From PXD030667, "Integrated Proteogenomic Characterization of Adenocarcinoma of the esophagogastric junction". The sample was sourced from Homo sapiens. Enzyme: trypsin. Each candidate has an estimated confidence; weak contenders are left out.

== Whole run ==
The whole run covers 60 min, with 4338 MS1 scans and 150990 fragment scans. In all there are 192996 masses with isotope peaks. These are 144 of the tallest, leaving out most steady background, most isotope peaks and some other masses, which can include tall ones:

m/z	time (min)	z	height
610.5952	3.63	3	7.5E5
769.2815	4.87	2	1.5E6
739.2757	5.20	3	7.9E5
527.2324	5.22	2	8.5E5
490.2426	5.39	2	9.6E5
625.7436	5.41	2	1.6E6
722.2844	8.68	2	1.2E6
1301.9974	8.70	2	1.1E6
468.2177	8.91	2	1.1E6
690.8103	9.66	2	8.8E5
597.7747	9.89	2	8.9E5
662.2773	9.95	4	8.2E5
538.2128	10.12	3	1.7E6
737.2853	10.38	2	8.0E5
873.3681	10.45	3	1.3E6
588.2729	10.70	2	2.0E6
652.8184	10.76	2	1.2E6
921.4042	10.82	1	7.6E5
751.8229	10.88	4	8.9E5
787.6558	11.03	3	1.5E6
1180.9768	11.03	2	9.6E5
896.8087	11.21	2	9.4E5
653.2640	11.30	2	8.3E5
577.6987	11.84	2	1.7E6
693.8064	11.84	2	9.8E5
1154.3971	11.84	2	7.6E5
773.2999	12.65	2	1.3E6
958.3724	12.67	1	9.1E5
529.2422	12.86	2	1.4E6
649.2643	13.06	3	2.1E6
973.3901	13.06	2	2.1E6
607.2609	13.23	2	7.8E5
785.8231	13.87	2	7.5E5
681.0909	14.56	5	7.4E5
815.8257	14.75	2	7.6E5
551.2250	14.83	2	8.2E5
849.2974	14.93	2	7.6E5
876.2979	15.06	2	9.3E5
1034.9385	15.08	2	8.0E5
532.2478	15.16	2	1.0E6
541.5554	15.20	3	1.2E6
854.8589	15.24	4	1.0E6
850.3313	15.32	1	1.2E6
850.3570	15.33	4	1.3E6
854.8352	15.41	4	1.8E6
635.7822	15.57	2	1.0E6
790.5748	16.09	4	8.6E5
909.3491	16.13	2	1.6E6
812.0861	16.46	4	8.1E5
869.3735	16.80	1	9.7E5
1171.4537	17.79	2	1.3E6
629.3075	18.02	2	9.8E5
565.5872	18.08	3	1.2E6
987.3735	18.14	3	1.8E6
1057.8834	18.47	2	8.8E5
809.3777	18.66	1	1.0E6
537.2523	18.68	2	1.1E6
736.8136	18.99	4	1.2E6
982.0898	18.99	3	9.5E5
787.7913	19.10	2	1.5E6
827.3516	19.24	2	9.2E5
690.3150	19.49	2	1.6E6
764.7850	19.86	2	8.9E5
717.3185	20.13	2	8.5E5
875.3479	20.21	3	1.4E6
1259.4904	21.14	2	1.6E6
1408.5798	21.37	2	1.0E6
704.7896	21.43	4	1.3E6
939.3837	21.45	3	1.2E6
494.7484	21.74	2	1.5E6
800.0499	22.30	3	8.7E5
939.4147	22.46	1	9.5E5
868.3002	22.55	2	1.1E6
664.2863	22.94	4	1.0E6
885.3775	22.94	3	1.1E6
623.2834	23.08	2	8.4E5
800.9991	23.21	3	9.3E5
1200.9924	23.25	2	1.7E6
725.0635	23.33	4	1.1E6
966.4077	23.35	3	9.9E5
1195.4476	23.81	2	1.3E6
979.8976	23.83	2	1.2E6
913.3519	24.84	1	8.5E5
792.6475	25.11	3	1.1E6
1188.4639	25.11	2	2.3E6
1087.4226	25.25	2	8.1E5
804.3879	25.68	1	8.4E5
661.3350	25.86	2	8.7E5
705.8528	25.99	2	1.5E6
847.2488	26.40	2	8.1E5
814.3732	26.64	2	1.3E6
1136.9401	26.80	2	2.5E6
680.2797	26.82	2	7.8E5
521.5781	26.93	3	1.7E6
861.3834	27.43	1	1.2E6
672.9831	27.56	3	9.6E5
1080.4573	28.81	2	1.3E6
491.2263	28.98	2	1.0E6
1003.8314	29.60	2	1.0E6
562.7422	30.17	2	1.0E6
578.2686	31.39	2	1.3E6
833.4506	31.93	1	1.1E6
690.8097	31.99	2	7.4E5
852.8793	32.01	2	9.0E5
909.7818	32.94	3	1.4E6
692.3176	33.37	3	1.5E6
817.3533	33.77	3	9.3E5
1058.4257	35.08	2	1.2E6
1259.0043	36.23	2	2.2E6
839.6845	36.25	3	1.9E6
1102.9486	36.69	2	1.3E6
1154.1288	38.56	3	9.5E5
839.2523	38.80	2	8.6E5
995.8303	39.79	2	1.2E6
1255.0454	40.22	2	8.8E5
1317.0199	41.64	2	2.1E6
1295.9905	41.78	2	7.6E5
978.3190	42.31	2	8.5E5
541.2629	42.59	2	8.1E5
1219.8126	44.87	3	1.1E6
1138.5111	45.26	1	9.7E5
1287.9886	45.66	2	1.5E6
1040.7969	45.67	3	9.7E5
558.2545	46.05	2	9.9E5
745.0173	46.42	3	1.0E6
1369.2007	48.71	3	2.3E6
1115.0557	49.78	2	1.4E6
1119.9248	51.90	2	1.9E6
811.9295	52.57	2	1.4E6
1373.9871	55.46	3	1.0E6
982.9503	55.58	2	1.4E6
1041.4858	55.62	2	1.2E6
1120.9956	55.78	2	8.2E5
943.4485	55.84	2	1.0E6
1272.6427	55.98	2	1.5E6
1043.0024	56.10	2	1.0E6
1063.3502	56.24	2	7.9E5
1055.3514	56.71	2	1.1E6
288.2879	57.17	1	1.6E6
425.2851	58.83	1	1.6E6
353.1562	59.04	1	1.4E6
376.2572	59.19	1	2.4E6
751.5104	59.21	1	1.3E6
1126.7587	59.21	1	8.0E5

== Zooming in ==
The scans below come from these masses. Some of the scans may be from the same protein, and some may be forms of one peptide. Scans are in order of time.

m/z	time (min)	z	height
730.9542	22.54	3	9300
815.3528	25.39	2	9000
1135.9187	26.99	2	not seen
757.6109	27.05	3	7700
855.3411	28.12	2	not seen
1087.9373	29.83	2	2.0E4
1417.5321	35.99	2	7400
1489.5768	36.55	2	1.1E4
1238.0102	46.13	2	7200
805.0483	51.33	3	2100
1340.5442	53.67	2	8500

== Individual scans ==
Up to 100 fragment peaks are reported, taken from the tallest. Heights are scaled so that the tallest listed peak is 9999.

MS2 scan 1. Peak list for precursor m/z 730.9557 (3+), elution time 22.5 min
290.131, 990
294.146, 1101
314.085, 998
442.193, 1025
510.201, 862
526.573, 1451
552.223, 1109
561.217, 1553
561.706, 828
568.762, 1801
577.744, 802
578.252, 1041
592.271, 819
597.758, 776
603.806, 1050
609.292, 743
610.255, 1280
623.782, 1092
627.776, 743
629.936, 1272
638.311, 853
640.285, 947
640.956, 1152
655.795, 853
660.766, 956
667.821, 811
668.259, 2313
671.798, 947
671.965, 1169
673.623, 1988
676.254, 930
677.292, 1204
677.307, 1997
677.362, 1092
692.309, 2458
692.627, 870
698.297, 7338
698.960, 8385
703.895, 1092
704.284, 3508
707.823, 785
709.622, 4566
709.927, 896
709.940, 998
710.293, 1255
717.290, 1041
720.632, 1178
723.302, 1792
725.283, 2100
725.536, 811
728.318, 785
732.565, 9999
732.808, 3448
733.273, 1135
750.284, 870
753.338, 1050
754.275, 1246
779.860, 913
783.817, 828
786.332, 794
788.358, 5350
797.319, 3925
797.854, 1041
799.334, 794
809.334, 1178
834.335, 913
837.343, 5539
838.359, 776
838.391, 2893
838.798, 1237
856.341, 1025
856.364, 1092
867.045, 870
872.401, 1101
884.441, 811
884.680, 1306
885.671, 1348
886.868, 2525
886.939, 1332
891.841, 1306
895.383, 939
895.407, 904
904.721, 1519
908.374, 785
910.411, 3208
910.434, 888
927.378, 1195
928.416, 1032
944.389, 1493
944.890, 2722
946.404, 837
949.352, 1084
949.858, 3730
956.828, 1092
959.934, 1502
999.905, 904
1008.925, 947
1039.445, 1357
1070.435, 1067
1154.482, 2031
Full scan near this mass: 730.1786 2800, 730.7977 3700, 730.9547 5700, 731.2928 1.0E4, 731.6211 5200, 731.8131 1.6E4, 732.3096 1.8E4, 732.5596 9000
Peak identities:
| m/z | ion |
|---|---|
| 294.146 | y2 |
| 609.292 | y5 |
| 856.364 | y7 |
| 1070.435 | y9 |
| 783.817 | y13++ |
| 510.201 | b4 |
| 754.275 | b6 |
| 561.217 | b9++ |
| 668.259 | b11++ |
| 891.841 | b15++ |
| 949.352 | b16++ |
| 592.271 | y5-NH3 |
| 838.359 | y7-H2O |
| 1154.482 | y10-NH3 |
| 577.744 | y10-NH3++ |
| 710.293 | y12-H2O++ |
| 799.334 | b14-H3PO4++ |
| 698.297 | prec-H3PO4+++ |
| 709.622 | prec-CH4SO+++ |
| 725.283 | prec-NH3+++ |
Leading candidate: RVSS(ph)DEEHTVDSC(cam)ISDM(ox)K
Match confidence: 50%
Also possible: RVS(ph)SDEEHTVDSC(cam)ISDM(ox)K (40%)

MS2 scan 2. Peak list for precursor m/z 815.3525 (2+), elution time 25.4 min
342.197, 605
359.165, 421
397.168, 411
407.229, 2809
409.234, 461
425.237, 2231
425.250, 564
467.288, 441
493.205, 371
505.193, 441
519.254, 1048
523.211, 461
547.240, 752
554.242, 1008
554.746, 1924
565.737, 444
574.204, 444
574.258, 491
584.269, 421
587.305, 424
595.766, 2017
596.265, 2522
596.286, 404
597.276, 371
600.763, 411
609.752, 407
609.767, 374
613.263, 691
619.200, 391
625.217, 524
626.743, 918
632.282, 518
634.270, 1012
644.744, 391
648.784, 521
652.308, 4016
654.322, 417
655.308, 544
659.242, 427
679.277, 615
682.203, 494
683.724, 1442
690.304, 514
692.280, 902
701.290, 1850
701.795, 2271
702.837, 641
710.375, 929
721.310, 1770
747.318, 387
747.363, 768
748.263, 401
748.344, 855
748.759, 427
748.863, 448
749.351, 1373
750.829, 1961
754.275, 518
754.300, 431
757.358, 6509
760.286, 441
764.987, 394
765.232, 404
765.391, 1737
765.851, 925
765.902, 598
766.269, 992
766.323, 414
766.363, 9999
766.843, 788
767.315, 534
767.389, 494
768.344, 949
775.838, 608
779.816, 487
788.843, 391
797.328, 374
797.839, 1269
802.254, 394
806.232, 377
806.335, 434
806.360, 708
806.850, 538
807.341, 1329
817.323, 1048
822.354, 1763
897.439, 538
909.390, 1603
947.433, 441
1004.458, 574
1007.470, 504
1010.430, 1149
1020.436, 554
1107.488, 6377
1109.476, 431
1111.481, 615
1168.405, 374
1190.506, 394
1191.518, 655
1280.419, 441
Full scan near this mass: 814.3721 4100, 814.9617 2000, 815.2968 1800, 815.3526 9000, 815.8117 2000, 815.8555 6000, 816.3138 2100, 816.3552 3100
Peak identities:
| m/z | ion |
|---|---|
| 519.254 | y4 |
| 634.270 | y5 |
| 822.354 | y7 |
| 1010.430 | y9 |
| 1107.488 | y10 |
| 554.242 | y10++ |
| 644.744 | y11++ |
| 701.290 | y12++ |
| 750.829 | y13++ |
| 342.197 | b3 |
| 523.211 | b4 |
| 721.310 | b6 |
| 909.390 | b8 |
| 1190.506 | y11-H3PO4 |
| 595.766 | y11-H3PO4++ |
| 652.308 | y12-H3PO4++ |
| 692.280 | y12-H2O++ |
| 425.237 | b4-H3PO4 |
| 505.193 | b4-H2O |
| 710.375 | b7-H3PO4 |
| 766.363 | prec-H3PO4++ |
| 806.360 | prec-H2O++ |
| 806.850 | prec-NH3++ |
| 493.205 | int LT(ph)PT |
| 596.265 | y11-H3PO4++ iso1 |
| 701.795 | y12++ iso1 |
Leading candidate: EVLT(ph)PTSTSDNETR
Match confidence: 99%

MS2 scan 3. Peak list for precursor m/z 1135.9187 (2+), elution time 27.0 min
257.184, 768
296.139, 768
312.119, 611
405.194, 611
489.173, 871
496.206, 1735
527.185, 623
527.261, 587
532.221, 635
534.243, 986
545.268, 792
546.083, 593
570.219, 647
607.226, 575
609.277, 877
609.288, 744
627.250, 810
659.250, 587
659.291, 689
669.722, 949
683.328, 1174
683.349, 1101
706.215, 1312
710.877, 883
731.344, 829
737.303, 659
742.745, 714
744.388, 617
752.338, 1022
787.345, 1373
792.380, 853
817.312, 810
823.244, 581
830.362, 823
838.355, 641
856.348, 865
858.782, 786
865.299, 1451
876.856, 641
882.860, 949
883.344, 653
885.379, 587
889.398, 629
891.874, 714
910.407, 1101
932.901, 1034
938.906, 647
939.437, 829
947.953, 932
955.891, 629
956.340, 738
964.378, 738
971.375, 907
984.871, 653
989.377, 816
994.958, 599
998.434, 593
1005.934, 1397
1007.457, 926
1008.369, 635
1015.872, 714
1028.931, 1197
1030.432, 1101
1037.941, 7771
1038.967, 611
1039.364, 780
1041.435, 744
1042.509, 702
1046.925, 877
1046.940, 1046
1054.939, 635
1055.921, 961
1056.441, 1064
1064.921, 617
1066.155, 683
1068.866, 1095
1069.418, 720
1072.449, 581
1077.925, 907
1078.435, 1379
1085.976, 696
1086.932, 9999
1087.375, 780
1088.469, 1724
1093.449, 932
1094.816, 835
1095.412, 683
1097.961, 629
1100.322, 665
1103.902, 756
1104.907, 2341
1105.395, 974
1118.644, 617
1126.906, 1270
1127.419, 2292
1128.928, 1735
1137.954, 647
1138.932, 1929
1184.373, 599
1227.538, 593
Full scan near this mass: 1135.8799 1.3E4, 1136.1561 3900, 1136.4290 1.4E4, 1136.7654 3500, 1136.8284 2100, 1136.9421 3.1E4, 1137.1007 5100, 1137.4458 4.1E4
Peak identities:
| m/z | ion |
|---|---|
| 496.206 | y4 |
| 609.288 | y5 |
| 856.348 | y7 |
| 971.375 | y8 |
| 838.355 | y7-H2O |
| 607.226 | b5-H3PO4 |
| 865.299 | b7-H3PO4 |
| 1184.373 | b9-NH3 |
| 659.250 | b11-H3PO4++ |
| 742.745 | b12-H2O++ |
| 882.860 | b15-H3PO4++ |
| 1086.932 | prec-H3PO4++ |
| 1126.906 | prec-H2O++ |
| 1127.419 | prec-NH3++ |
Leading candidate: RVS(ph)S(ph)DEEHTVDSC(cam)ISDM(ox)K
Match confidence: 80%
Also possible: anything else (20%)

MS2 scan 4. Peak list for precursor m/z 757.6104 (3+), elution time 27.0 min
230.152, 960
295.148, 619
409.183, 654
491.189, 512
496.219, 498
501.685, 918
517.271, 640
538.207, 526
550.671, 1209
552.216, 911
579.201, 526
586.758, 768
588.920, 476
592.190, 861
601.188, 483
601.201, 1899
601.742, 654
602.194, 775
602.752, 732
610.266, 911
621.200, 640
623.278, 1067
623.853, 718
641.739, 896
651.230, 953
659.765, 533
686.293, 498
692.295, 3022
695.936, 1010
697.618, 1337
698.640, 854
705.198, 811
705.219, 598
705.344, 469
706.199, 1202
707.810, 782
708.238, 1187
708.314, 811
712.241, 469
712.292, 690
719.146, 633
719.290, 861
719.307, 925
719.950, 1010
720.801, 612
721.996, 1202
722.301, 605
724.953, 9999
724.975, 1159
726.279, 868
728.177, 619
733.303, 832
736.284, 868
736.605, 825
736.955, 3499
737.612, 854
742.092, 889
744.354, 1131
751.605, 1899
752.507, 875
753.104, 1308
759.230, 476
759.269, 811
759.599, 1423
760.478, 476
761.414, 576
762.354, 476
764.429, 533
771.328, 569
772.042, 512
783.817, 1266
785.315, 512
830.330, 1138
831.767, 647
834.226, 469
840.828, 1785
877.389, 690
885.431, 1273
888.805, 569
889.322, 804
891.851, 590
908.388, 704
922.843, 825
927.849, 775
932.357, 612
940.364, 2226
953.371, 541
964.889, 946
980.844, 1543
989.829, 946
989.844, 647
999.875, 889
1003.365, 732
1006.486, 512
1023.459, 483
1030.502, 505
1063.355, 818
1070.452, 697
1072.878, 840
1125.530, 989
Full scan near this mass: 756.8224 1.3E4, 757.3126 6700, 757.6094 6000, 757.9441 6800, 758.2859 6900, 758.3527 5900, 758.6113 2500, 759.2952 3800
Peak identities:
| m/z | ion |
|---|---|
| 409.183 | y3 |
| 1070.452 | y9 |
| 719.307 | y12++ |
| 783.817 | y13++ |
| 705.198 | b5 |
| 550.671 | b8++ |
| 601.201 | b9++ |
| 708.238 | b11++ |
| 831.767 | b13++ |
| 953.371 | y8-H2O |
| 501.685 | b8-H3PO4++ |
| 552.216 | b9-H3PO4++ |
| 592.190 | b9-H2O++ |
| 601.742 | b10-H3PO4++ |
| 641.739 | b10-H2O++ |
| 922.843 | b15-H2O++ |
| 940.364 | b16-H3PO4++ |
| 980.844 | b16-NH3++ |
| 724.953 | prec-H3PO4+++ |
| 736.284 | prec-CH4SO+++ |
| 751.605 | prec-H2O+++ |
Leading candidate: RVS(ph)S(ph)DEEHTVDSC(cam)ISDM(ox)K
Match confidence: 99%

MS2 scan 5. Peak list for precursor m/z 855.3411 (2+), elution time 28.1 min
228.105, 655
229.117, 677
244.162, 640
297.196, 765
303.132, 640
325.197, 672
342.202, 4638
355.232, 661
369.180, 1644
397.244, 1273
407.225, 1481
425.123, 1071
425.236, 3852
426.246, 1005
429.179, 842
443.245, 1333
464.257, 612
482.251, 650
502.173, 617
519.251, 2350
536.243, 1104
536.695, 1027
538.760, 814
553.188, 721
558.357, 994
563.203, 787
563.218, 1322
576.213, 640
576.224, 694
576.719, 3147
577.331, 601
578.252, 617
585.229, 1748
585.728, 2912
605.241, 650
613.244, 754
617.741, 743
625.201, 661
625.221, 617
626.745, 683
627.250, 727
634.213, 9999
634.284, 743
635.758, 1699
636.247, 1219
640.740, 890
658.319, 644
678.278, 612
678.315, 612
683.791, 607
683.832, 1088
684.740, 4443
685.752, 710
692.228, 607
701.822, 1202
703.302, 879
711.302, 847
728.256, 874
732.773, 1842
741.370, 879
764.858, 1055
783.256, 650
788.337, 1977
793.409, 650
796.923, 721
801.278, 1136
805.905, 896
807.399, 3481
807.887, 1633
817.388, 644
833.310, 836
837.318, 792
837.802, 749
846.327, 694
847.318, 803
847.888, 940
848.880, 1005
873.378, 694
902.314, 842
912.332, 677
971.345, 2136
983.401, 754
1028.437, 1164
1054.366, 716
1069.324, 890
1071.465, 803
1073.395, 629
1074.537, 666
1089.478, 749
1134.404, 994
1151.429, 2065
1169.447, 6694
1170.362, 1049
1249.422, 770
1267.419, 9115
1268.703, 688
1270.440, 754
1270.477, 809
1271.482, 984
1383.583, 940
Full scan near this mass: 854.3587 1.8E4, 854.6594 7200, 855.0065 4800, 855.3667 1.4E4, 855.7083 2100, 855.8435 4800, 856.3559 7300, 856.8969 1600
Relative to scan 2, this peptide measures about 79.98 Da heavier. Recurring here: scan 2's b3, y4 and y5. Shifted by that mass, divided by the ion's charge: that scan's y7 to 902.314, y11++ to 684.740.
Peak identities:
| m/z | ion |
|---|---|
| 519.251 | y4 |
| 634.284 | y5 |
| 801.278 | y6 |
| 902.314 | y7 |
| 1069.324 | y8 |
| 1170.362 | y9 |
| 1267.419 | y10 |
| 634.213 | y10++ |
| 684.740 | y11++ |
| 229.117 | b2 |
| 342.202 | b3 |
| 443.245 | b4 |
| 703.302 | y6-H3PO4 |
| 783.256 | y6-H2O |
| 971.345 | y8-H3PO4 |
| 536.695 | y9-H3PO4++ |
| 1169.447 | y10-H3PO4 |
| 1249.422 | y10-H2O |
| 585.229 | y10-H3PO4++ |
| 625.201 | y10-H2O++ |
| 1270.477 | y11-H3PO4 |
| 635.758 | y11-H3PO4++ |
| 1383.583 | y12-H3PO4 |
| 732.773 | y12-NH3++ |
| 425.236 | b4-H2O |
| 846.327 | prec-H2O++ |
| 1271.482 | y11-H3PO4 iso1 |
Leading candidate: EVLTPTS(ph)TS(ph)DNETR
Match confidence: 90%
Also possible: EVLTPTST(ph)S(ph)DNETR (10%)

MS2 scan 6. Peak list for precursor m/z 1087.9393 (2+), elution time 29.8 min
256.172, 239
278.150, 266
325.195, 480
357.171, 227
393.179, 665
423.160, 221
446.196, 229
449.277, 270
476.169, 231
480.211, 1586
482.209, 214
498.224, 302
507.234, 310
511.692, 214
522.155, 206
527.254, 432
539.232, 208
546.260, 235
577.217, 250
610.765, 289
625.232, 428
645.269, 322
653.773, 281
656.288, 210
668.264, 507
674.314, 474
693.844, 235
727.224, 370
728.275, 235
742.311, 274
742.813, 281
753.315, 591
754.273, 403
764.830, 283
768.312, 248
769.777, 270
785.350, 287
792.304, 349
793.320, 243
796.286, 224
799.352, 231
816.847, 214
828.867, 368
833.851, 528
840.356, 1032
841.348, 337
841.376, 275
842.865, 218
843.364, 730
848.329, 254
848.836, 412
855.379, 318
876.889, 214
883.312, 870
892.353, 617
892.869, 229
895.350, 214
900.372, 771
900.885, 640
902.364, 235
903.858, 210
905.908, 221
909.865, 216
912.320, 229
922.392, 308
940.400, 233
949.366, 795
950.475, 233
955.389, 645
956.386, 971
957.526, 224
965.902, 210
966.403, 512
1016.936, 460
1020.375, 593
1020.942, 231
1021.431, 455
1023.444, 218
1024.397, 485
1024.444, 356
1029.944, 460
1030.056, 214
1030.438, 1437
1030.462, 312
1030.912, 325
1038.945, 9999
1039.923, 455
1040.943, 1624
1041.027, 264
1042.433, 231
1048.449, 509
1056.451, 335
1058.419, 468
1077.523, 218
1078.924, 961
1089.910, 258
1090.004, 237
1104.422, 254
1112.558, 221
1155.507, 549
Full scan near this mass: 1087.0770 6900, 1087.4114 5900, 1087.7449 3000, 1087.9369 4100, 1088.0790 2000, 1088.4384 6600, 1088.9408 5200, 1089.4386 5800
Peak identities:
| m/z | ion |
|---|---|
| 278.150 | y2 |
| 393.179 | y3 |
| 480.211 | y4 |
| 753.315 | y6 |
| 840.356 | y7 |
| 955.389 | y8 |
| 1155.507 | y10 |
| 256.172 | b2 |
| 625.232 | b5 |
| 754.273 | b6 |
| 883.312 | b7 |
| 1020.375 | b8 |
| 668.264 | b11++ |
| 848.329 | b14++ |
| 949.366 | b16++ |
| 325.195 | b3-H3PO4 |
| 527.254 | b5-H3PO4 |
| 656.288 | b6-H3PO4 |
| 785.350 | b7-H3PO4 |
| 922.392 | b8-H3PO4 |
| 1023.444 | b9-H3PO4 |
| 742.813 | b13-H3PO4++ |
| 799.352 | b14-H3PO4++ |
| 842.865 | b15-H3PO4++ |
| 900.372 | b16-H3PO4++ |
| 965.902 | b17-H3PO4++ |
| 1038.945 | prec-H3PO4++ |
| 1078.924 | prec-H2O++ |
| 848.836 | b14++ iso1 |
Leading candidate: RVS(ph)SDEEHTVDSC(cam)ISDMK
Match confidence: 75%
Also possible: RVSS(ph)DEEHTVDSC(cam)ISDMK (20%)

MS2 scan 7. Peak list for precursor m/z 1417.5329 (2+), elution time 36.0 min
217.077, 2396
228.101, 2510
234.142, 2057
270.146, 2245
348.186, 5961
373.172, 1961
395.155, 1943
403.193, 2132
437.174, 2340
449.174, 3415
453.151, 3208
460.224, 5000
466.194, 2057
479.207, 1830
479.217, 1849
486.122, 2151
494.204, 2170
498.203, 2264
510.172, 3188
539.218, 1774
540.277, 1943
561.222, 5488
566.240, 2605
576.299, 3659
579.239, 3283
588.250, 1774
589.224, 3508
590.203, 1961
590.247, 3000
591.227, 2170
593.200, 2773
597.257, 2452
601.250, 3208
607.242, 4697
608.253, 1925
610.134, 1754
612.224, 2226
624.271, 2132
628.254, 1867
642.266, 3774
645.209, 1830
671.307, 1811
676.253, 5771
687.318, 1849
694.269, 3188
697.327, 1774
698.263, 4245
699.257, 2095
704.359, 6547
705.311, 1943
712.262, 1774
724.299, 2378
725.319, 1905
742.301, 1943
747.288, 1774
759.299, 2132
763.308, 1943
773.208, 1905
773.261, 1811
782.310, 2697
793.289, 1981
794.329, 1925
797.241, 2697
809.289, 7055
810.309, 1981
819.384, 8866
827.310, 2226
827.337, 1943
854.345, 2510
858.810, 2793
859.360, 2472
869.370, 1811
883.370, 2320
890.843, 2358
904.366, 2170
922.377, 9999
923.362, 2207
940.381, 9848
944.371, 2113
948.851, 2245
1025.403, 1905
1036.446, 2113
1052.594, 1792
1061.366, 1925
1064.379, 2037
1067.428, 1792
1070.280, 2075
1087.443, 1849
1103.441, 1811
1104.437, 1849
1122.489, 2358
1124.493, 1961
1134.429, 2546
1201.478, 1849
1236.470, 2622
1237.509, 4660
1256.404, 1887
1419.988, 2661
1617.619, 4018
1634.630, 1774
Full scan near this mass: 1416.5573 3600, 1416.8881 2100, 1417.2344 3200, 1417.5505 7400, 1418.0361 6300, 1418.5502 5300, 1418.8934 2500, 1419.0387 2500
Peak identities:
| m/z | ion |
|---|---|
| 234.142 | y2 |
| 348.186 | y3 |
| 576.299 | y5 |
| 704.359 | y6 |
| 819.384 | y7 |
| 1122.489 | y10 |
| 1237.509 | y11 |
| 827.310 | b8 |
| 940.381 | b9 |
| 1103.441 | b10 |
| 687.318 | y6-NH3 |
| 607.242 | b6-H2O |
| 694.269 | b7-H2O |
| 809.289 | b8-H2O |
| 922.377 | b9-H2O |
| 395.155 | int GSYS |
| 610.134 | int PDS(ph)DD |
| 1104.437 | b10 iso1 |
Leading candidate: ESTGSYSDLYPDS(ph)DDSSEDQVENSK
Match confidence: 85%
Also possible: anything else (15%)

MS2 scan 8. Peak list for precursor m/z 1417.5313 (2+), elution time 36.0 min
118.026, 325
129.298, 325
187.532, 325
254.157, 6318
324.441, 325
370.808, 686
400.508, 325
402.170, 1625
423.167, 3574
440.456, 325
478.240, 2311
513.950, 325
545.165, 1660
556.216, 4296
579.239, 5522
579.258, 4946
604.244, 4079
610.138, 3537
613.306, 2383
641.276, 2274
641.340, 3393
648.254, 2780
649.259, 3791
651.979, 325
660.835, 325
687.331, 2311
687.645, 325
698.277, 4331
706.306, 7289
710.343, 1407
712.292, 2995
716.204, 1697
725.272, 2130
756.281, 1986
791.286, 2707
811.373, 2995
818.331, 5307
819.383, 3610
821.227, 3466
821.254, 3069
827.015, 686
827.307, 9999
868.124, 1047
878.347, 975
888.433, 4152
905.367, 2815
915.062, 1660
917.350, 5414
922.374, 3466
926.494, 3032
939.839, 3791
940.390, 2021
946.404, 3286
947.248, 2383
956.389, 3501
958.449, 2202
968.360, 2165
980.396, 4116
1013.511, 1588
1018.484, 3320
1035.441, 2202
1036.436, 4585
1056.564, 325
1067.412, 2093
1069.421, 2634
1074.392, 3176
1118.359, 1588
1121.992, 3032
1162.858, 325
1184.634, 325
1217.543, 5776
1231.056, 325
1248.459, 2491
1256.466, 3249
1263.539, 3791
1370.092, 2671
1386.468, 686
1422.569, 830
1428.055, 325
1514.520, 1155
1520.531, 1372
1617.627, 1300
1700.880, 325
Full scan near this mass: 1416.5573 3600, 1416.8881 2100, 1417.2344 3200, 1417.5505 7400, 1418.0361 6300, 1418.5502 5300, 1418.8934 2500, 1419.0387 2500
Peak identities:
| m/z | ion |
|---|---|
| 819.383 | y7 |
| 827.307 | b8 |
| 940.390 | b9 |
| 687.331 | y6-NH3 |
| 922.374 | b9-H2O |
Leading candidate: ESTGSYSDLYPDSDDS(ph)SEDQVENSK
Match confidence: 25%
Also possible: ESTGSYSDLYPDSDDSS(ph)EDQVENSK (15%); ESTGSYSDLY(ph)PDSDDSSEDQVENSK (15%); ESTGSYSDLYPDS(ph)DDSSEDQVENSK (5%); anything else (40%)

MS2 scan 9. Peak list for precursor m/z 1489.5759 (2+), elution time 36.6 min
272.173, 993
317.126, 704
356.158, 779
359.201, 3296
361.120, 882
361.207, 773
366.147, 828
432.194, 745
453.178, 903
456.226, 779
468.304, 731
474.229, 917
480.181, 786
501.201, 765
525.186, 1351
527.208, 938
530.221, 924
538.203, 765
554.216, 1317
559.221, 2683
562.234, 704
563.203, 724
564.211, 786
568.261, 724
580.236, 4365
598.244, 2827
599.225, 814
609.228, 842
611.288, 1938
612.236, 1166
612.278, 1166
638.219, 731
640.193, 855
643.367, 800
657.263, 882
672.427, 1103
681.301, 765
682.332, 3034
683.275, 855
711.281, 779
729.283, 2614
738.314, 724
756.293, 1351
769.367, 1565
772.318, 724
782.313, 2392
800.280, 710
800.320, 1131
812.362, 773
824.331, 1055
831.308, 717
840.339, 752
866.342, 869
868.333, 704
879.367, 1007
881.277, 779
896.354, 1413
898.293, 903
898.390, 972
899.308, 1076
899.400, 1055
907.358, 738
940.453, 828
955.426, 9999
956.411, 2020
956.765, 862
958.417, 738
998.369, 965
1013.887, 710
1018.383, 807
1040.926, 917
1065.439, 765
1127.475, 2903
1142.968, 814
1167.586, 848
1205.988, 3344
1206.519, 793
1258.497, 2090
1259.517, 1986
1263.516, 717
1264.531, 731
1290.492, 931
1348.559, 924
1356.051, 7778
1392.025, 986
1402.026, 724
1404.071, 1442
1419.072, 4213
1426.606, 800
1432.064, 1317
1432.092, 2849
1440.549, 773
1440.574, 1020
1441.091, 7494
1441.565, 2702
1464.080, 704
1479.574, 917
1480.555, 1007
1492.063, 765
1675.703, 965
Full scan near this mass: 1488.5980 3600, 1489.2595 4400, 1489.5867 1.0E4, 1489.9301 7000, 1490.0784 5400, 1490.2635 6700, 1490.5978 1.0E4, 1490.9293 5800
Peak identities:
| m/z | ion |
|---|---|
| 272.173 | y2 |
| 359.201 | y3 |
| 474.229 | y4 |
| 611.288 | y5 |
| 682.332 | y6 |
| 769.367 | y7 |
| 898.390 | y8 |
| 955.426 | y9 |
| 1127.475 | y11 |
| 1258.497 | y12 |
| 1040.926 | y19++ |
| 1205.988 | y23++ |
| 1263.516 | y24++ |
| 898.293 | b9 |
| 456.226 | y4-H2O |
| 527.208 | b6-H3PO4 |
| 598.244 | b7-H3PO4 |
| 729.283 | b8-H3PO4 |
| 800.320 | b9-H3PO4 |
| 1440.574 | prec-H3PO4++ |
| 1480.555 | prec-H2O++ |
| 317.126 | int MAN |
| 899.400 | y8 iso1 |
Leading candidate: TS(ph)PSDGAMANYESTEVMGDGESAHDSPR
Match confidence: 55%
Also possible: T(ph)SPSDGAMANYESTEVMGDGESAHDSPR (25%); TSPS(ph)DGAMANYESTEVMGDGESAHDSPR (20%)

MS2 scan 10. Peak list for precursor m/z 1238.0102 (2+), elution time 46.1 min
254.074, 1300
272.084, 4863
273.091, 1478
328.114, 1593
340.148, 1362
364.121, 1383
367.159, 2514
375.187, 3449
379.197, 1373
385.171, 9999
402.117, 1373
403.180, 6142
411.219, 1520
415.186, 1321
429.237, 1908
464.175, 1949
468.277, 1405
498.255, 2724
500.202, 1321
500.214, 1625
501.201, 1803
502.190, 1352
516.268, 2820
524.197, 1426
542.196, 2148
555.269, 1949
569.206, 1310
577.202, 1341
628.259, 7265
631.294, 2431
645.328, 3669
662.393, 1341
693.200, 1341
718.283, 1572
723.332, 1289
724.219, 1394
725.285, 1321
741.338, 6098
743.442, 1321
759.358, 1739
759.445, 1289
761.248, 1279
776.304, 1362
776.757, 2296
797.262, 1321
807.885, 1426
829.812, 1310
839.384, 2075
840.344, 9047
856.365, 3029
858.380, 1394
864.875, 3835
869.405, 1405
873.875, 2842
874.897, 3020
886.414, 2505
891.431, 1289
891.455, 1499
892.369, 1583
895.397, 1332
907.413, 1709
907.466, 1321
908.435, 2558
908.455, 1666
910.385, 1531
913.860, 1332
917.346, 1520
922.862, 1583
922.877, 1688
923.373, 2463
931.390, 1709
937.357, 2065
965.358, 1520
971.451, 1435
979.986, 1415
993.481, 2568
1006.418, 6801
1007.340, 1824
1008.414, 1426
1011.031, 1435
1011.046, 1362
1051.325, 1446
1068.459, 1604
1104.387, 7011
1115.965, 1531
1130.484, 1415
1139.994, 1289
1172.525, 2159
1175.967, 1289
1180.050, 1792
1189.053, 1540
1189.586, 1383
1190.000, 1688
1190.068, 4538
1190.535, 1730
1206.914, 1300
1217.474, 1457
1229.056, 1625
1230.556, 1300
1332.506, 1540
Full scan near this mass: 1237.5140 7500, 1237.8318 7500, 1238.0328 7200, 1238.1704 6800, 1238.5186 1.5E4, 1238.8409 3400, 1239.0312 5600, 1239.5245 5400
Peak identities:
| m/z | ion |
|---|---|
| 500.214 | y4 |
| 840.344 | y7 |
| 1007.340 | y8 |
| 1104.387 | y9 |
| 1217.474 | y10 |
| 1332.506 | y11 |
| 922.877 | y16++ |
| 403.180 | b4 |
| 516.268 | b5 |
| 631.294 | b6 |
| 886.414 | b9 |
| 645.328 | y6-H3PO4 |
| 725.285 | y6-H2O |
| 1006.418 | y9-H3PO4 |
| 873.875 | y16-H3PO4++ |
| 913.860 | y16-H2O++ |
| 931.390 | y17-H3PO4++ |
| 272.084 | b3-H2O |
| 385.171 | b4-H2O |
| 498.255 | b5-H2O |
| 375.187 | a4 |
| 628.259 | int PGTEQD |
| 923.373 | y16++ iso1 |
Leading candidate: DSSIIDPGTEQDLPS(ph)PENSS(ph)VK
Match confidence: 45%
Also possible: DSSIIDPGTEQDLPS(ph)PENS(ph)SVK (40%); DSSIIDPGTEQDLPSPENS(ph)S(ph)VK (10%)

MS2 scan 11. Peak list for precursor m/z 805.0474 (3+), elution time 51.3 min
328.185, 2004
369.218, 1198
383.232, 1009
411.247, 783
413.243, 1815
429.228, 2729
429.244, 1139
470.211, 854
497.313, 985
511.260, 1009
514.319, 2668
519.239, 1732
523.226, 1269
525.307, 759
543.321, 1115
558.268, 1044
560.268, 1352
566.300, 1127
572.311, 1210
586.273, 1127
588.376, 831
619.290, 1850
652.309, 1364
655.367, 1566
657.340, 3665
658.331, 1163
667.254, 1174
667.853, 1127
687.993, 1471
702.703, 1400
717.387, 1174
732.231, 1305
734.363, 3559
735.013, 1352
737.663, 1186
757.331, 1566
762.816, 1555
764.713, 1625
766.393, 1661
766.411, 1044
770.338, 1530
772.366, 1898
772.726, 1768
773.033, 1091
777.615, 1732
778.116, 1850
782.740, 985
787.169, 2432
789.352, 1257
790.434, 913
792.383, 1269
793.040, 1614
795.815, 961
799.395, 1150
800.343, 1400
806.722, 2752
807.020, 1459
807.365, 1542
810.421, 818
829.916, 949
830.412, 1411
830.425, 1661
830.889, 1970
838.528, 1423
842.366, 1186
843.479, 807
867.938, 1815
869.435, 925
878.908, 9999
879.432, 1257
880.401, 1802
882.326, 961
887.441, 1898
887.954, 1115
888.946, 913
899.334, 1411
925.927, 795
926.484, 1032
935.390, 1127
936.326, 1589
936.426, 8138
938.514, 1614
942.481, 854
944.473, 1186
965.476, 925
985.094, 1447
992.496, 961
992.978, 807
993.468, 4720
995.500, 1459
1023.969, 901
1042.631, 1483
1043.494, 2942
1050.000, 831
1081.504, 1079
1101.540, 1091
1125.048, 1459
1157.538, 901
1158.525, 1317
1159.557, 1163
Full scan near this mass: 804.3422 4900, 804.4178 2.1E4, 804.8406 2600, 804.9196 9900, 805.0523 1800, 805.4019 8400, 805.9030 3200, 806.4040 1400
Peak identities:
| m/z | ion |
|---|---|
| 878.908 | y15++ |
| 936.426 | y16++ |
| 992.978 | y17++ |
| 1043.494 | y18++ |
| 1157.538 | y20++ |
| 328.185 | b3 |
| 429.228 | b4 |
| 657.340 | b6 |
| 869.435 | b8 |
| 829.916 | y15-H3PO4++ |
| 887.441 | y16-H3PO4++ |
| 799.395 | prec-NH3+++ |
| 830.412 | y15-H3PO4++ iso1 |
| 830.425 | y15-H3PO4++ iso1 |
Leading candidate: VDLTLDPDTAHPALMLS(ph)PDRR
Match confidence: 80%
Also possible: VDLTLDPDT(ph)AHPALMLSPDRR (10%)

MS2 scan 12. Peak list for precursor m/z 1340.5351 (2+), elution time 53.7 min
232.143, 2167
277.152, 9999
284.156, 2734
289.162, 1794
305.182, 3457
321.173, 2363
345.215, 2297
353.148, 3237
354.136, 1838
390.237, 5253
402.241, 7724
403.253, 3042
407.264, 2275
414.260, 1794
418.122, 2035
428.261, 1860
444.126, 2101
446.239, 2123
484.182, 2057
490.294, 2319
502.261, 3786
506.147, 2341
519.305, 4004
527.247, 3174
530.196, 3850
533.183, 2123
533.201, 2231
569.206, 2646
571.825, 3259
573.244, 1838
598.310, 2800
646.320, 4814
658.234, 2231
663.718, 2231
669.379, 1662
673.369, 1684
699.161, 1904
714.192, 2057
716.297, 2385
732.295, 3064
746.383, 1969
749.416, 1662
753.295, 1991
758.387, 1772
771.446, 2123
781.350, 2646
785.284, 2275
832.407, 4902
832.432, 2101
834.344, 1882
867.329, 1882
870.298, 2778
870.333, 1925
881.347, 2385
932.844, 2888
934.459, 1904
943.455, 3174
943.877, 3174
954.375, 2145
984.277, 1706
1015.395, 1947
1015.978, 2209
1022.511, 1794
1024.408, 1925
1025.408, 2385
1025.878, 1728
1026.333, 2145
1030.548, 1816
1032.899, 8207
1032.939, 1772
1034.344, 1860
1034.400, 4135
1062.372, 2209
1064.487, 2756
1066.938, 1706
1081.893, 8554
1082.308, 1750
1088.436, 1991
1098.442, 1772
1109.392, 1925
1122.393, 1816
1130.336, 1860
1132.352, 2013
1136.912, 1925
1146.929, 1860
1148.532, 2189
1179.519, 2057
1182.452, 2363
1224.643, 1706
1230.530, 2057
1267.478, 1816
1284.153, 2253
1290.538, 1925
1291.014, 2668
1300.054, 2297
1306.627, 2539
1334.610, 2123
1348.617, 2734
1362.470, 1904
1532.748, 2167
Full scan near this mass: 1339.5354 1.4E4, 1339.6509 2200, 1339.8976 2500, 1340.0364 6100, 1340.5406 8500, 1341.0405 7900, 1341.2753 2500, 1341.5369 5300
Peak identities:
| m/z | ion |
|---|---|
| 232.143 | y2 |
| 289.162 | y3 |
| 402.241 | y4 |
| 646.320 | y6 |
| 832.407 | y8 |
| 1179.519 | y11 |
| 1081.893 | y20++ |
| 277.152 | b2 |
| 390.237 | b3 |
| 1032.899 | y20-H3PO4++ |
| 1136.912 | y21-H2O++ |
| 598.310 | b5-NH3 |
| 502.261 | int YLQP |
Leading candidate: LYLQPGMEDGS(ph)DDMDTSVEDIGGR
Match confidence: 85%
Also possible: anything else (15%)

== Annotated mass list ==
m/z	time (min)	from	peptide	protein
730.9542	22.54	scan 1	RVSS(ph)DEEHTVDSC(cam)ISDM(ox)K (site uncertain)	USP34
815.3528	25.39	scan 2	EVLT(ph)PTSTSDNETR	USP34
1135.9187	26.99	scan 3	RVS(ph)S(ph)DEEHTVDSC(cam)ISDM(ox)K (uncertain)	USP34, if the peptide is right
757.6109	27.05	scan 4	RVS(ph)S(ph)DEEHTVDSC(cam)ISDM(ox)K	USP34
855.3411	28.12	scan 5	EVLTPTS(ph)TS(ph)DNETR (site uncertain)	USP34
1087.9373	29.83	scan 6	RVS(ph)SDEEHTVDSC(cam)ISDMK (site uncertain)	USP34
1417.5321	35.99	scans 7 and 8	ESTGSYSDLYPDS(ph)DDSSEDQVENSK	USP34
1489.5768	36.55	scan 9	TS(ph)PSDGAMANYESTEVMGDGESAHDSPR (site uncertain)	GAPVD1 (or a close relative)
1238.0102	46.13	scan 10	DSSIIDPGTEQDLPS(ph)PENSS(ph)VK (site uncertain)	USP34
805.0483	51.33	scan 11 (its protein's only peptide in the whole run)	VDLTLDPDTAHPALMLS(ph)PDRR (site uncertain)	TRIM41 (rests on one peptide)
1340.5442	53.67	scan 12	LYLQPGMEDGS(ph)DDMDTSVEDIGGR	USP34

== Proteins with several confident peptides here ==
- Scans 1, 2, 4, 5, 6, 7, 10 and 12: 5 peptides of Ubiquitin carboxyl-terminal hydrolase 34 (USP34, Q70CQ2). These scans cover residues 1457-1481, 2391-2414, 3356-3373 and 3378-3413 of its 3546 residues. Scans 3 and 8 may belong here too.